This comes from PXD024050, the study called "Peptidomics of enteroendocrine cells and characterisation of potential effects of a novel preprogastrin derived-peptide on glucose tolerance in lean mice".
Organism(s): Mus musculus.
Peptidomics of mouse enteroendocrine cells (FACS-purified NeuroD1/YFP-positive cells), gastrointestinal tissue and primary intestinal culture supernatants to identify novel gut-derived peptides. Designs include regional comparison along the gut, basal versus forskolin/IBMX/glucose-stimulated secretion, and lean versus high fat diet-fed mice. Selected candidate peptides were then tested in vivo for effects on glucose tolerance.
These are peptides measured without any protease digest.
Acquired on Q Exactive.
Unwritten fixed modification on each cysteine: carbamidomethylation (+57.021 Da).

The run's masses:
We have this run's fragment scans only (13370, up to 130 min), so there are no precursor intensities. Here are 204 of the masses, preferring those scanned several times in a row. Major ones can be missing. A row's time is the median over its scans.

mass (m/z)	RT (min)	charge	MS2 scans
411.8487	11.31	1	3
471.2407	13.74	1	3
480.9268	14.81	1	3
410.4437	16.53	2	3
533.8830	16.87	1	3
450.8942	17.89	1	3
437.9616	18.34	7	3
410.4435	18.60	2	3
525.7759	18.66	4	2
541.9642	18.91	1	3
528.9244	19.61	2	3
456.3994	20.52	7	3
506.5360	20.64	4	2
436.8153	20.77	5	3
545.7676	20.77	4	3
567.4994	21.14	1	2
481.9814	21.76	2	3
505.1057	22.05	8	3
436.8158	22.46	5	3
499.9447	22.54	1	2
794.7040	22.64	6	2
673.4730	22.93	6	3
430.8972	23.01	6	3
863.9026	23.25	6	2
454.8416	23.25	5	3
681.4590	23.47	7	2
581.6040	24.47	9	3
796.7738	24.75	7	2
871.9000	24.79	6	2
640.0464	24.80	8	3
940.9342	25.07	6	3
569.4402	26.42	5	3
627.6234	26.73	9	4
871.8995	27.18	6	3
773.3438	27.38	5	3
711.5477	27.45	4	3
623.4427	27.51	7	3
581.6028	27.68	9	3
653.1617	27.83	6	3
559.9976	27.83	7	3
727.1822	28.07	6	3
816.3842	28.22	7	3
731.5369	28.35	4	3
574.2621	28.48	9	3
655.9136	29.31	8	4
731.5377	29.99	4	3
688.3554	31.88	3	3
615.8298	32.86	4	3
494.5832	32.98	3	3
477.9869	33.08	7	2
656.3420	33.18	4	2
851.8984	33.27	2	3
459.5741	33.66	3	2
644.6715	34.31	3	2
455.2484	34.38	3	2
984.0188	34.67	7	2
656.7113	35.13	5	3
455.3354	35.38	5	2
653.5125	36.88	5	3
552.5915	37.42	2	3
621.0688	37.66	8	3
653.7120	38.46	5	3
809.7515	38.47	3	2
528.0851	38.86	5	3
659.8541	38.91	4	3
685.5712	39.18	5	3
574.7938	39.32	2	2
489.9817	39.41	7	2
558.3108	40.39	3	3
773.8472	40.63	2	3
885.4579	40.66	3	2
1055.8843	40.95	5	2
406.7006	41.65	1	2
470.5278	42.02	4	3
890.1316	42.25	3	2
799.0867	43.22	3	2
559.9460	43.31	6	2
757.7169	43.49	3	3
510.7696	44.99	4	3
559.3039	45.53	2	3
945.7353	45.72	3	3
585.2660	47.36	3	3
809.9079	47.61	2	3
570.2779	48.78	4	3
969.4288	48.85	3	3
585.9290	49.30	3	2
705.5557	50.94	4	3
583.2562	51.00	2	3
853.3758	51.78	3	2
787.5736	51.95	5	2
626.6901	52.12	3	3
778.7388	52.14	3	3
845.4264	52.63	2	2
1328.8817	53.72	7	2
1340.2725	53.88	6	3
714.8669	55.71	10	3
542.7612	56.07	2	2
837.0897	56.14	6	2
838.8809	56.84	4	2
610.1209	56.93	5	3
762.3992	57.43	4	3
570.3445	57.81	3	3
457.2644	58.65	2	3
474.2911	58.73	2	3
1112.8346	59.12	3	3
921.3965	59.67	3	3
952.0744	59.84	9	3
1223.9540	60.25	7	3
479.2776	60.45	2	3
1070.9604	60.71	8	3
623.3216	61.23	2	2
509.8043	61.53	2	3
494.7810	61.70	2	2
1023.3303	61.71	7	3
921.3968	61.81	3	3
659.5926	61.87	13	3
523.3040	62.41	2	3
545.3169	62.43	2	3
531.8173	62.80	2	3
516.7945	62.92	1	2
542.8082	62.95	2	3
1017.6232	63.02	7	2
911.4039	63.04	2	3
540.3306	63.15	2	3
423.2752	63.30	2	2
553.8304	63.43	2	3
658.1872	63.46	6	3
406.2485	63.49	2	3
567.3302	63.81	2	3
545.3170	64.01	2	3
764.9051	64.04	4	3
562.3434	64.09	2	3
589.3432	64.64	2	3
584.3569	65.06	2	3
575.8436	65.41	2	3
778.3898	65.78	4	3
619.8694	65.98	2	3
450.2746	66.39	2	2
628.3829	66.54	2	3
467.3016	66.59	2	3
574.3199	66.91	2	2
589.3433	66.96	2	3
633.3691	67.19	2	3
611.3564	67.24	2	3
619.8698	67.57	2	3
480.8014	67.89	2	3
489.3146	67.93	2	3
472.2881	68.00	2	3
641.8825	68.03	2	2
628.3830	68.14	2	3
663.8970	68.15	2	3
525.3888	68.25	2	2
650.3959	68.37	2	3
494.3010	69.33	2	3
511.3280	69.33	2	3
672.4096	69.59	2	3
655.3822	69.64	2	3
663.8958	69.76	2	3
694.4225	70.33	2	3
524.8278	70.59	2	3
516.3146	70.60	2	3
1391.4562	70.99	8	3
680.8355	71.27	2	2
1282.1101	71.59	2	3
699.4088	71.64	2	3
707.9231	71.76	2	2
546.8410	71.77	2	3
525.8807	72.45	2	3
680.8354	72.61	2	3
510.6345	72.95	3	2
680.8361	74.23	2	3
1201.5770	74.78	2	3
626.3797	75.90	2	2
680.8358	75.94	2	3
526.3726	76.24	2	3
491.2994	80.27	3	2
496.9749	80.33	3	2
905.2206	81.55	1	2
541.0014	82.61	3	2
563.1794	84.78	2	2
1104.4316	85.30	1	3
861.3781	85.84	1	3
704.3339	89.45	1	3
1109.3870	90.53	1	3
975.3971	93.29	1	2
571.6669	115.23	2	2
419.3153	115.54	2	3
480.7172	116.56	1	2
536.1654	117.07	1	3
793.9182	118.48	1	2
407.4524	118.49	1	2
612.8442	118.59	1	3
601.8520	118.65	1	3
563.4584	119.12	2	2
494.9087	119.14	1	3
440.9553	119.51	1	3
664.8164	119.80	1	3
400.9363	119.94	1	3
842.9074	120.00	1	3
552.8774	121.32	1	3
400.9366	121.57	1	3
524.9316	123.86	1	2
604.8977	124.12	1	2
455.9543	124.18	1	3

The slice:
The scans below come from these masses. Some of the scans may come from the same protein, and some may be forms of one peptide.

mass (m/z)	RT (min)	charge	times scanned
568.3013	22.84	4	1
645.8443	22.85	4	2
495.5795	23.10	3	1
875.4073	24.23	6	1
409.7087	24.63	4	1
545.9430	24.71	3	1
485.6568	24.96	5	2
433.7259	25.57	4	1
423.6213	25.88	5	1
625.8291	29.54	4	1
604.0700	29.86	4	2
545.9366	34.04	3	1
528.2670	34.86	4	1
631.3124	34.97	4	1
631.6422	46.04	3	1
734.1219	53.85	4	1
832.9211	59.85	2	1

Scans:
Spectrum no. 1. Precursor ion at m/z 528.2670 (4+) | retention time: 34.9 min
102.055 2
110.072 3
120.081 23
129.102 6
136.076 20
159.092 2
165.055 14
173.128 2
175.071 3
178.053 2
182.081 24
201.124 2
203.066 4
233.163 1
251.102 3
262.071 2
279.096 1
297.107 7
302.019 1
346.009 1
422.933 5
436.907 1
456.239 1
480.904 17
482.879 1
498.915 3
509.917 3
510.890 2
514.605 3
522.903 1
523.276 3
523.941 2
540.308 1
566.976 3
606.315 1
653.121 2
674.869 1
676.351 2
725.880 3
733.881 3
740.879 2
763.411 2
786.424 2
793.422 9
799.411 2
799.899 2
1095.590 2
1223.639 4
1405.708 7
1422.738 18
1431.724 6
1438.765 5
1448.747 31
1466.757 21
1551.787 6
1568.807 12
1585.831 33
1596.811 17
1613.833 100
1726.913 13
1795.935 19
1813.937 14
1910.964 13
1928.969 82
Interpreted peaks: 102.055 E immonium; 120.081 F immonium; 136.076 Y immonium; 173.128 internal IS-CO; 175.071 internal SD-CO; 182.081 y1; 201.124 internal IS; 203.066 internal SD; 279.096 y2-H2O; 297.107 y2; 733.881 b14++; 1438.765 a14; 1448.747 b14-H2O; 1466.757 b14; 1585.831 a15; 1596.811 b15-NH3; 1613.833 b15; 1726.913 b16; 1795.935 b17-H2O; 1813.937 b17; 1910.964 b18-H2O; 1928.969 b18
Potential peptides: {"AGPRPRGPRYAEGTFISDY": "good, 90%"}
Source protein: Gastric inhibitory polypeptide (Gip, P48756)

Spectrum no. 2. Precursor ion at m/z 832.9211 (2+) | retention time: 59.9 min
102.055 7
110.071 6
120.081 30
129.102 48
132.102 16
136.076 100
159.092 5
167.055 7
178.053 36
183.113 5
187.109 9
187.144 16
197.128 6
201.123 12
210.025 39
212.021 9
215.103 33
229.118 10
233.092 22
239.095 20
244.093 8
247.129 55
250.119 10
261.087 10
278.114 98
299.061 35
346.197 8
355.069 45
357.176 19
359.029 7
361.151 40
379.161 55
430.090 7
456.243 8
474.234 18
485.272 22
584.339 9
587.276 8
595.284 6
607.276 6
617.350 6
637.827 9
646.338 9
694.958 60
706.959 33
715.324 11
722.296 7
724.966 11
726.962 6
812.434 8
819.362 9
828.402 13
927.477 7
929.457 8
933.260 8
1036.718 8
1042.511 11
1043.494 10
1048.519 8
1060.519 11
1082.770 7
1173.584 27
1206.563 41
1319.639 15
Interpreted peaks: 132.102 y1; 136.076 Y immonium; 187.109 internal VD-CO; 215.103 internal VD; 229.118 y2-H2O; 244.093 internal DQ; 247.129 y2; 250.119 a2; 261.087 b2-NH3; 278.114 b2; 346.197 y3; 357.176 internal DQI; 361.151 b3-H2O; 379.161 b3; 456.243 internal DQIV; 474.234 b4-H2O; 485.272 internal LKDQ; 607.276 b5; 722.296 b6; 1206.563 b10; 1319.639 b11
Potential peptides: {"YNTIDDLKDQIVDL": "firm, 99%"}
Source protein: Keratin, type I cytoskeletal 9 (KRT9, P35527, Homo sapiens) (or a close relative), a common contaminant

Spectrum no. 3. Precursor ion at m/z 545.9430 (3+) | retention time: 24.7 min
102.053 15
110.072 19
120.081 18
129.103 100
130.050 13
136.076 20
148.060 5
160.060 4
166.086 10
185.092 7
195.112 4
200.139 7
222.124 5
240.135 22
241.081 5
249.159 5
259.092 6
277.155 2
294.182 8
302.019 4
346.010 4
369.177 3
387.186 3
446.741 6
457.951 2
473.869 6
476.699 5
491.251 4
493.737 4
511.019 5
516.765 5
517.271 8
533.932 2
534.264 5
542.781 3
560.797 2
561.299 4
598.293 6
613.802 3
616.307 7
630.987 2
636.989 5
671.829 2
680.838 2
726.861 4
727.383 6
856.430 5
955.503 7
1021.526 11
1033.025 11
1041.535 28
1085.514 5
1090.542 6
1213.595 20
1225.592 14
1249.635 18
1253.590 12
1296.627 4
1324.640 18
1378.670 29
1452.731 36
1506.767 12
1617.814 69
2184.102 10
Interpreted peaks: 110.072 H immonium; 120.081 F immonium; 166.086 y1; 185.092 b3-H2O++; 240.135 b2-H2O; 277.155 y2-NH3; 294.182 y2; 369.177 b3-H2O; 387.186 b3; 446.741 y7++; 560.797 y9++; 616.307 y10-H2O++; 671.829 b11++; 680.838 y11-H2O++; 726.861 b12-H2O++; 1021.526 y8; 1249.635 y10; 1253.590 b10-H2O; 1324.640 b11-H2O; 1378.670 y11; 1452.731 b12-H2O; 1506.767 y12
Potential peptides: {"EKEEVEFRSHAKF": "firm, 99%"}
Source protein: Gastric inhibitory polypeptide (Gip, P48756)

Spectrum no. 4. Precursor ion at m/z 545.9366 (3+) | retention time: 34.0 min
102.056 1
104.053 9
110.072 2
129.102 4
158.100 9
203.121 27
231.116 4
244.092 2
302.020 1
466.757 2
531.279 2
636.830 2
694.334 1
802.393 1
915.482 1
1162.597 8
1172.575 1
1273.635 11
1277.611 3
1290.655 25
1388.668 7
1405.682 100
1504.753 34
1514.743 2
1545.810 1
Interpreted peaks: 102.056 E immonium; 104.053 M immonium; 203.121 a2; 231.116 b2; 244.092 internal DQ; 466.757 y7++; 531.279 y8++; 636.830 y10-H2O++; 694.334 y11-H2O++; 802.393 y6-NH3; 915.482 y7-NH3; 1162.597 y9; 1273.635 y10-NH3; 1290.655 y10; 1388.668 y11-NH3; 1405.682 y11; 1504.753 y12
Potential peptides: {"MVDQTELCRLRSQ": "firm, 99%"}
Source protein: Gastric inhibitory polypeptide (Gip, P48756)

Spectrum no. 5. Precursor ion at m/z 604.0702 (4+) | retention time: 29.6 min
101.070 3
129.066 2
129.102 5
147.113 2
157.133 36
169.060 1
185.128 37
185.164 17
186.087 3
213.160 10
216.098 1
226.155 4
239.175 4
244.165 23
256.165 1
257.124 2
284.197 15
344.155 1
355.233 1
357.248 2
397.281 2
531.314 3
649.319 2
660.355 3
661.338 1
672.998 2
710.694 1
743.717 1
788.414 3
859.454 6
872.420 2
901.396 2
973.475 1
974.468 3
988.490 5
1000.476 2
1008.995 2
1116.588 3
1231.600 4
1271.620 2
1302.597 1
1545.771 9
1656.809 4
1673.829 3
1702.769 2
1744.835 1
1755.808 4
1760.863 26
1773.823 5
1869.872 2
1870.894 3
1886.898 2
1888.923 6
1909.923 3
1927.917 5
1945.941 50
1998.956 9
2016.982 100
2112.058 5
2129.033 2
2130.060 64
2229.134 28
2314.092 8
Interpreted peaks: 101.070 Q immonium; 129.066 internal AG; 129.102 y1-H2O; 147.113 y1; 157.133 a2; 185.128 b2; 185.164 internal LV-CO; 186.087 internal GQ; 213.160 internal LV; 216.098 internal QS; 226.155 y2-H2O; 244.165 y2; 257.124 internal AGQ; 284.197 b3; 344.155 internal QSQ; 357.248 y3; 397.281 b4; 531.314 y5; 649.319 y18+++; 660.355 y6; 672.998 y19+++; 710.694 y20+++; 743.717 y21+++; 788.414 y7; 859.454 y8; 872.420 y16-NH3++; 973.475 y18++; 988.490 y9; 1000.476 y19-NH3++; 1008.995 y19++; 1116.588 y10; 1545.771 y14; 1656.809 y15-NH3; 1673.829 y15; 1760.863 y16; 1888.923 y17; 1927.917 y18-H2O; 1945.941 y18; 1998.956 y19-H2O; 2016.982 y19; 2112.058 y20-H2O; 2130.060 y20; 2229.134 y21
Potential peptides: {"ALVLAGQSQGKEDKEAQESSLPK": "firm, 99%"}
Source protein: Gastric inhibitory polypeptide (Gip, P48756)

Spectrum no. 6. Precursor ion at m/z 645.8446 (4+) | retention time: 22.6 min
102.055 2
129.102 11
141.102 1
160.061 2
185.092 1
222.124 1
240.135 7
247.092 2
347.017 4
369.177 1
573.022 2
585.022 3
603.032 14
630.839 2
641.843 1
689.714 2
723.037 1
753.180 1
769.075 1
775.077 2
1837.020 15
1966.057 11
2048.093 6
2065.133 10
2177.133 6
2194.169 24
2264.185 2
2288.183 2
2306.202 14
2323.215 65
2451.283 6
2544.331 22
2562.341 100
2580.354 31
Compared with scan 3, the neutral mass is about 944.54 Da heavier. Shifted by that mass: that scan's y8 to 1966.057 (y17 here), y10 to 2194.169 (y19 here), y11 to 2323.215 (y20 here).
Interpreted peaks: 102.055 a1; 185.092 b3-H2O++; 240.135 b2-H2O; 369.177 b3-H2O; 775.077 y20+++; 1837.020 y16; 1966.057 y17; 2048.093 y18-NH3; 2065.133 y18; 2177.133 y19-NH3; 2194.169 y19; 2306.202 y20-NH3; 2323.215 y20; 2580.354 prec
Potential peptides: {"EKEEVEFRSHAKFAGPRPRGPR": "good, 90%"}
Source protein: Gastric inhibitory polypeptide (Gip, P48756)

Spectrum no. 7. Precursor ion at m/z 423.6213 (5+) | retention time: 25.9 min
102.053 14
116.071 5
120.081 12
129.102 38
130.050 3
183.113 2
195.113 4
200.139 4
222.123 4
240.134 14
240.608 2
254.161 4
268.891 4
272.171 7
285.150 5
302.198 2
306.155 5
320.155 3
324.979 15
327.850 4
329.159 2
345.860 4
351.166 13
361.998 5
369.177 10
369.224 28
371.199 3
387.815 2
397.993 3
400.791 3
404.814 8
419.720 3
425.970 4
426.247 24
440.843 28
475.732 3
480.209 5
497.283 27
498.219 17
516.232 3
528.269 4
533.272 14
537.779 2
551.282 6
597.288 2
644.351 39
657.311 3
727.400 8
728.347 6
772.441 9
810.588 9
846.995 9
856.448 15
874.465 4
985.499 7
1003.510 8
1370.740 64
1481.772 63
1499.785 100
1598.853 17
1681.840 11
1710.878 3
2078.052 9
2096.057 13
Against scan 6, the neutral mass is about 466.28 Da lighter. Moved by the same mass: that scan's y16 to 1370.740 (y12 here), y17 to 1499.785 (y13 here), y18 to 1598.853 (y14 here).
Interpreted peaks: 102.053 a1; 116.071 y1; 120.081 F immonium; 200.139 internal AK; 240.134 b2-H2O; 254.161 y2-H2O; 272.171 y2; 369.177 b3-H2O; 369.224 y3; 426.247 y4; 497.283 y5; 498.219 b4-H2O; 516.232 b4; 528.269 internal FRSH; 597.288 b5-H2O; 644.351 y6; 772.441 y7; 1370.740 y12; 1481.772 y13-H2O; 1499.785 y13; 1598.853 y14; 1710.878 y15-NH3
Potential peptides: {"EKEEVEFRSHAKFAGPRP": "firm, 99%"}
Source protein: Gastric inhibitory polypeptide (Gip, P48756)

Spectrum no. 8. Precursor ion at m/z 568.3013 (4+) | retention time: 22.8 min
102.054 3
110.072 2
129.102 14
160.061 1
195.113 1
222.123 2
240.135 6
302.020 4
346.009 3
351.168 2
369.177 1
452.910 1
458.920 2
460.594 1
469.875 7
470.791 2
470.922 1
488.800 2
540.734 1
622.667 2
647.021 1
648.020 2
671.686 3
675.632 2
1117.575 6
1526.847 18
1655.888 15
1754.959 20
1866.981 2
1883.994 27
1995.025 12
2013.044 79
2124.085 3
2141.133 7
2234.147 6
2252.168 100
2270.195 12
Relative to scan 7, the neutral mass is about 156.11 Da heavier. Moved by the same mass: that scan's y12 to 1526.847 (y13 here), y13 to 1655.888 (y14 here), y14 to 1754.959 (y15 here).
Interpreted peaks: 102.054 a1; 110.072 H immonium; 240.135 b2-H2O; 369.177 b3-H2O; 460.594 y12+++; 671.686 y17+++; 1526.847 y13; 1655.888 y14; 1754.959 y15; 1866.981 y16-NH3; 1883.994 y16; 1995.025 y17-H2O; 2013.044 y17; 2141.133 y18
Potential peptides: {"EKEEVEFRSHAKFAGPRPR": "good, 90%"}
Source protein: Gastric inhibitory polypeptide (Gip, P48756)

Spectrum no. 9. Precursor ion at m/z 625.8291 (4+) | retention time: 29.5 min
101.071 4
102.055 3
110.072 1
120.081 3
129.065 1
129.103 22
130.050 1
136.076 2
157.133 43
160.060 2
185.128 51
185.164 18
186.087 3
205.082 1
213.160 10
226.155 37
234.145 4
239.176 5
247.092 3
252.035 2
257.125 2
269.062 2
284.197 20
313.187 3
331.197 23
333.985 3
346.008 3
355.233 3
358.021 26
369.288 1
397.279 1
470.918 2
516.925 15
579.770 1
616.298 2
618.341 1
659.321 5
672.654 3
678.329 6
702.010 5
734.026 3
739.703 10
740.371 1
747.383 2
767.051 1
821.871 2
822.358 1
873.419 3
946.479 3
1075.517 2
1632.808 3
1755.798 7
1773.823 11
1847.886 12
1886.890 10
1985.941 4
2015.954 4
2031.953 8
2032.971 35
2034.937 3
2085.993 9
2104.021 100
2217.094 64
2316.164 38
Compared with scan 5, the neutral mass is about 87.04 Da heavier. Recurring here: scan 5's b2, b3 and b4. Moved by the same mass: scan 5's y1 to 234.145 (y2 here), y2 to 331.197 (y3 here), y5 to 618.341 (y6 here), y6 to 747.383 (y7 here), y8 to 946.479 (y9 here).
Interpreted peaks: 101.071 Q immonium; 102.055 E immonium; 129.065 internal AG; 157.133 a2; 185.128 b2; 185.164 internal LV-CO; 186.087 internal GQ; 213.160 internal LV; 226.155 internal PK; 234.145 y2; 257.125 internal AGQ; 284.197 b3; 313.187 y3-H2O; 331.197 y3; 369.288 a4; 397.279 b4; 618.341 y6; 659.321 y18+++; 678.329 y19+++; 702.010 y20+++; 739.703 y21+++; 747.383 y7; 946.479 y9; 1075.517 y10; 1632.808 y15; 1847.886 y17; 2015.954 y19-NH3; 2032.971 y19; 2085.993 y20-H2O; 2104.021 y20; 2217.094 y21; 2316.164 y22
Potential peptides: {"ALVLAGQSQGKEDKEAQESSLPKS": "firm, 99%"}
Source protein: Gastric inhibitory polypeptide (Gip, P48756)

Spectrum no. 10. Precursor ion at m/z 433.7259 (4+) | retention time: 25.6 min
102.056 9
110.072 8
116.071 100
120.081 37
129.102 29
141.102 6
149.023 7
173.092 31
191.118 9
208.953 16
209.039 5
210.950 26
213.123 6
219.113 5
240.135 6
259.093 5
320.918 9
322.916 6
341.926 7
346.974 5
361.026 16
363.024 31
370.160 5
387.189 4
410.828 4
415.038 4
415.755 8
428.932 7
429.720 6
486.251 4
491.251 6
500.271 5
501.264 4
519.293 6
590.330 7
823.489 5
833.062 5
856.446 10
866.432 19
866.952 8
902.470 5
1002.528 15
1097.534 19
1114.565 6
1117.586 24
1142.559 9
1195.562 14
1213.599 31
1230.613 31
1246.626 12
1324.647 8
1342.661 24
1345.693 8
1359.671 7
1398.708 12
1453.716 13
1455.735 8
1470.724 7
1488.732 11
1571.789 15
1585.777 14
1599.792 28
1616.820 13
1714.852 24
Interpreted peaks: 102.056 E immonium; 110.072 H immonium; 116.071 y1; 120.081 F immonium; 173.092 y2; 191.118 internal FA-CO; 219.113 internal FA; 240.135 b2-H2O; 259.093 internal EE; 370.160 b3-NH3; 387.189 b3; 486.251 b4; 519.293 y5; 590.330 y6; 1114.565 a9; 1117.586 y10; 1142.559 b9; 1213.599 b10; 1246.626 y11; 1324.647 b11-NH3; 1345.693 y12; 1585.777 y14-H2O; 1599.792 b14-NH3; 1616.820 b14
Potential peptides: {"KEEVEFRSHAKFAGP": "firm, 99%"}
Source protein: Gastric inhibitory polypeptide (Gip, P48756)

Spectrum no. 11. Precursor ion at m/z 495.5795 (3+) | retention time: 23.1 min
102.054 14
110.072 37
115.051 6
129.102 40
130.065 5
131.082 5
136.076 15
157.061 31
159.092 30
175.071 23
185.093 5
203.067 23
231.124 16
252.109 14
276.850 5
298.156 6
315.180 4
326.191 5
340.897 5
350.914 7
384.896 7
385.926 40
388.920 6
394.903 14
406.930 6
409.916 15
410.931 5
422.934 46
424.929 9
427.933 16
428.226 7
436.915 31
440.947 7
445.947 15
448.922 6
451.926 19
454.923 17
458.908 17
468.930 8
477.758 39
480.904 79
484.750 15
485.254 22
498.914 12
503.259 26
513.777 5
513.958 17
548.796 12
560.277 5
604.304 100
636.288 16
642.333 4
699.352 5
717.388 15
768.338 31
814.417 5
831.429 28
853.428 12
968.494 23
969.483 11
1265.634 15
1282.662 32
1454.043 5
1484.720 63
Interpreted peaks: 102.054 E immonium; 110.072 H immonium; 159.092 W immonium; 175.071 a2; 203.067 b2; 428.226 y10+++; 484.750 y8++; 485.254 y4-H2O; 503.259 y4; 548.796 y9++; 604.304 y5; 636.288 b5-H2O; 699.352 y11++; 717.388 y6; 768.338 b6; 814.417 y7-NH3; 831.429 y7; 968.494 y8; 1265.634 y10-NH3; 1282.662 y10; 1484.720 prec
Potential peptides: {"SDWKHNITQREA": "firm, 99%"}
Source protein: Gastric inhibitory polypeptide (Gip, P48756)

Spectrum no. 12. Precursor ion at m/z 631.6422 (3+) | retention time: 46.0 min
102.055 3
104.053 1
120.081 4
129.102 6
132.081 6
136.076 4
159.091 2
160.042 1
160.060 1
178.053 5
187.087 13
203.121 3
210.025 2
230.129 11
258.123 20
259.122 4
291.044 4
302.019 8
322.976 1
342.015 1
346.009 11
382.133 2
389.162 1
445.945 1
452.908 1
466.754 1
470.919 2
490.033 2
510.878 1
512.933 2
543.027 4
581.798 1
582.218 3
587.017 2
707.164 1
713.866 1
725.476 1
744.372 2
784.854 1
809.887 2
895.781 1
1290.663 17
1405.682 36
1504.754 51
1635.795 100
Relative to scan 4, the neutral mass is about 257.12 Da heavier. The peaks in common include that scan's y7++, y10, y11 and y12.
Interpreted peaks: 102.055 E immonium; 104.053 M immonium; 159.091 W immonium; 230.129 a2; 258.123 b2; 389.162 b3; 466.754 y7++; 581.798 y9++; 744.372 y12-NH3++; 809.887 y13-NH3++; 1290.663 y10; 1405.682 y11; 1504.754 y12; 1635.795 y13
Potential peptides: {"AWMVDQTELCRLRSQ": "good, 90%"}
Source protein: Gastric inhibitory polypeptide (Gip, P48756)

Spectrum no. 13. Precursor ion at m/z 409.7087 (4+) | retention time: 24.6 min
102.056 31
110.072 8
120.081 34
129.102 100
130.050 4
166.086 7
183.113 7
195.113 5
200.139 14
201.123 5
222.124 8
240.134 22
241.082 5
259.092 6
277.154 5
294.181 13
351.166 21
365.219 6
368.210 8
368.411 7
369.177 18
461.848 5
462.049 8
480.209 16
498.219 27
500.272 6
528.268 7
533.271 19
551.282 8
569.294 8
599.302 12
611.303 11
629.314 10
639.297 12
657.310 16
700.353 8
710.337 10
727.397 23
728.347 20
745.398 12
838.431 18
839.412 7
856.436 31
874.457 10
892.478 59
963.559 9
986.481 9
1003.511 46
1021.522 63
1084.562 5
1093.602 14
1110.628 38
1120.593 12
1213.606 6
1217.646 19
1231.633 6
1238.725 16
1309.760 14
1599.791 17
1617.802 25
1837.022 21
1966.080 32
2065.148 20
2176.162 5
The same neutral mass as scan 3, in a different charge state and at about the same time. Recurring here: that scan's y1, y2 and y8.
Interpreted peaks: 102.056 a1; 110.072 H immonium; 120.081 F immonium; 166.086 y1; 183.113 y3++; 240.134 b2-H2O; 277.154 y2-NH3; 294.181 y2; 365.219 y3; 369.177 b3-H2O; 498.219 b4-H2O; 528.268 internal FRSH; 727.397 y6-H2O; 892.478 y7; 1003.511 y8-H2O; 1021.522 y8; 1120.593 y9; 1231.633 y10-H2O
Potential peptides: {"EKEEVEFRSHAKF": "firm, 99%"}
Source protein: Gastric inhibitory polypeptide (Gip, P48756)

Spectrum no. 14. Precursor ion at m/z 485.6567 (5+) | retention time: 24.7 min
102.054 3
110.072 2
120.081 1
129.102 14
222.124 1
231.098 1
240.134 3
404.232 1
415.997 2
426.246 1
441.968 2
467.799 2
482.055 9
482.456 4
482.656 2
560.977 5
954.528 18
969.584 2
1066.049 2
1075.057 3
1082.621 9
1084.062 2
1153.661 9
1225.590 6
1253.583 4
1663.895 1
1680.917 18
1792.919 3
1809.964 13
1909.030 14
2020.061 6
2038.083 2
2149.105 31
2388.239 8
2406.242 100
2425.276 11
Relative to scan 8, this peptide measures about 154.07 Da heavier. Shifted by that mass: that scan's y13 to 1680.917 (y15 here), y14 to 1809.964 (y16 here), y15 to 1909.030 (y17 here), y16 to 2038.083 (y18 here).
Interpreted peaks: 102.054 a1; 110.072 H immonium; 120.081 F immonium; 240.134 b2-H2O; 404.232 y8++; 426.246 y4; 482.055 prec-H2O^5; 560.977 y15+++; 954.528 y9; 1075.057 y19-H2O++; 1082.621 y10; 1084.062 y19++; 1153.661 y11; 1253.583 b10-H2O; 1663.895 y15-NH3; 1680.917 y15; 1809.964 y16; 1909.030 y17; 2020.061 y18-H2O; 2038.083 y18; 2149.105 y19-H2O
Potential peptides: {"EKEEVEFRSHAKFAGPRPRGP": "firm, 99%"}
Source protein: Gastric inhibitory polypeptide (Gip, P48756)

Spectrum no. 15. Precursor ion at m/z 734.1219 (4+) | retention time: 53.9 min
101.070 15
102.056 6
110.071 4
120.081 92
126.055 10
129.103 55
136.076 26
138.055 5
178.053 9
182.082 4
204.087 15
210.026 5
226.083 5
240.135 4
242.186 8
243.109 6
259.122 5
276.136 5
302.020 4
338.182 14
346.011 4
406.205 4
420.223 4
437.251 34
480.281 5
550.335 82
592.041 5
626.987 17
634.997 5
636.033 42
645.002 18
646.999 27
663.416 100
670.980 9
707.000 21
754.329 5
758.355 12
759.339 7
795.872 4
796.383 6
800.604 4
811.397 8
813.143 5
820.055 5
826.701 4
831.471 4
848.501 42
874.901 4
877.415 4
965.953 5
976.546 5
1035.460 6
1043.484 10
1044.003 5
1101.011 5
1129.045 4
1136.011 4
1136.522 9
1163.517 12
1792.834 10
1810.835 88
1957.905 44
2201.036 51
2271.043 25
Interpreted peaks: 101.070 Q immonium; 102.056 E immonium; 120.081 F immonium; 136.076 Y immonium; 182.082 y1; 242.186 b2; 243.109 internal QN; 276.136 internal QF; 338.182 y2; 420.223 y3-NH3; 437.251 y3; 550.335 y4; 663.416 y5; 759.339 b6; 795.872 b13++; 831.471 y7-NH3; 848.501 y7; 877.415 b14++; 976.546 y8; 1043.484 b17++; 1136.011 b19++; 1136.522 b19++ isotope; 1163.517 b9; 1792.834 b15-H2O; 1810.835 b15; 1957.905 b16; 2271.043 b19
Potential peptides: {"IKQNCDQFEKLGEYGFQNALIVRY": "firm, 98%"}
Source protein: Albumin (ALB, P02769, Bos taurus), a common contaminant

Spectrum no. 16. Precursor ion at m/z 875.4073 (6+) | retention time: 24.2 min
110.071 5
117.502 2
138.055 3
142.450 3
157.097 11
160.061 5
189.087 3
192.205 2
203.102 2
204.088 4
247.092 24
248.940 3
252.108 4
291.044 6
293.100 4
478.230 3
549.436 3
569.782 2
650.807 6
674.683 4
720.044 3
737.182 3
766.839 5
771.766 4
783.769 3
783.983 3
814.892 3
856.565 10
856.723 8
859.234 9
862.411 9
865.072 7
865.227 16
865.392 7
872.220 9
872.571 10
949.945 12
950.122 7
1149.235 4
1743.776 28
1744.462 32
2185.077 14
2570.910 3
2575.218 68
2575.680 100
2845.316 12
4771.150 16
Interpreted peaks: none made
Potential peptides: none found

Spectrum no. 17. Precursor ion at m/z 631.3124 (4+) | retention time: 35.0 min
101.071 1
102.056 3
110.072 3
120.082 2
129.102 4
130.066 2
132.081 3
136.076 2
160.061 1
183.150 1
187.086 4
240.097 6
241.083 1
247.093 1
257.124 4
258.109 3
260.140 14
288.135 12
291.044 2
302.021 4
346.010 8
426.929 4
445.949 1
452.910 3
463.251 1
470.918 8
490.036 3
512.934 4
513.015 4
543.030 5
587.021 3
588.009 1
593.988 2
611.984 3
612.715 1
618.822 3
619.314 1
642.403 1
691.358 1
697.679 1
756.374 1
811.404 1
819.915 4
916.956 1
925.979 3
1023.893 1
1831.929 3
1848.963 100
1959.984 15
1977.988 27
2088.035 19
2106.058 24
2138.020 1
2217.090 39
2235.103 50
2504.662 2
Interpreted peaks: 101.071 Q immonium; 102.056 E immonium; 240.097 internal EQ-H2O; 258.109 internal EQ; 260.140 a2; 288.135 b2; 618.822 y12-NH3++; 691.358 y13++; 811.404 y15-NH3++; 819.915 y15++; 1831.929 y17-NH3; 1848.963 y17; 1959.984 y18-H2O; 1977.988 y18; 2088.035 y19-H2O; 2106.058 y19; 2217.090 y20-H2O; 2235.103 y20
Potential peptides: {"TWEQEPLQEQPRGGWGSGRPRA": "good, 90%"}
Source protein: Lipolysis-stimulated lipoprotein receptor (Lsr, Q99KG5)

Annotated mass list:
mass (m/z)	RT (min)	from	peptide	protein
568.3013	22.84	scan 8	EKEEVEFRSHAKFAGPRPR	Gip
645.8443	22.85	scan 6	EKEEVEFRSHAKFAGPRPRGPR	Gip
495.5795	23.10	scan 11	SDWKHNITQREA	Gip
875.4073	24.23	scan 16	no label	-
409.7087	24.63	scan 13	EKEEVEFRSHAKF	Gip
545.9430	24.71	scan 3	EKEEVEFRSHAKF	Gip
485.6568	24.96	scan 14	EKEEVEFRSHAKFAGPRPRGP	Gip
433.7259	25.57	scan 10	KEEVEFRSHAKFAGP	Gip
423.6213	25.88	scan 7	EKEEVEFRSHAKFAGPRP	Gip
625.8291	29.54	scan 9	ALVLAGQSQGKEDKEAQESSLPKS	Gip
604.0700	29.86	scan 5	ALVLAGQSQGKEDKEAQESSLPK	Gip
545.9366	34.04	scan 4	MVDQTELCRLRSQ	Gip
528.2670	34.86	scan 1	AGPRPRGPRYAEGTFISDY	Gip
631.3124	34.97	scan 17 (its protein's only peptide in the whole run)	TWEQEPLQEQPRGGWGSGRPRA	Lsr (rests on one peptide)
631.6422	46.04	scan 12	AWMVDQTELCRLRSQ	Gip
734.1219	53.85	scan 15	IKQNCDQFEKLGEYGFQNALIVRY	ALB of Bos taurus, a contaminant
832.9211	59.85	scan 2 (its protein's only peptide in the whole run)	YNTIDDLKDQIVDL	KRT9 of Homo sapiens (or a close relative), a contaminant (rests on one peptide)

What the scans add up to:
- Scans 1, 3, 4, 5, 6, 7, 8, 9, 10, 11, 12, 13 and 14: 12 peptides of Gastric inhibitory polypeptide (Gip, P48756). These scans cover residues 22-53, 77-88, 90-113 and 130-144 of its 144 residues.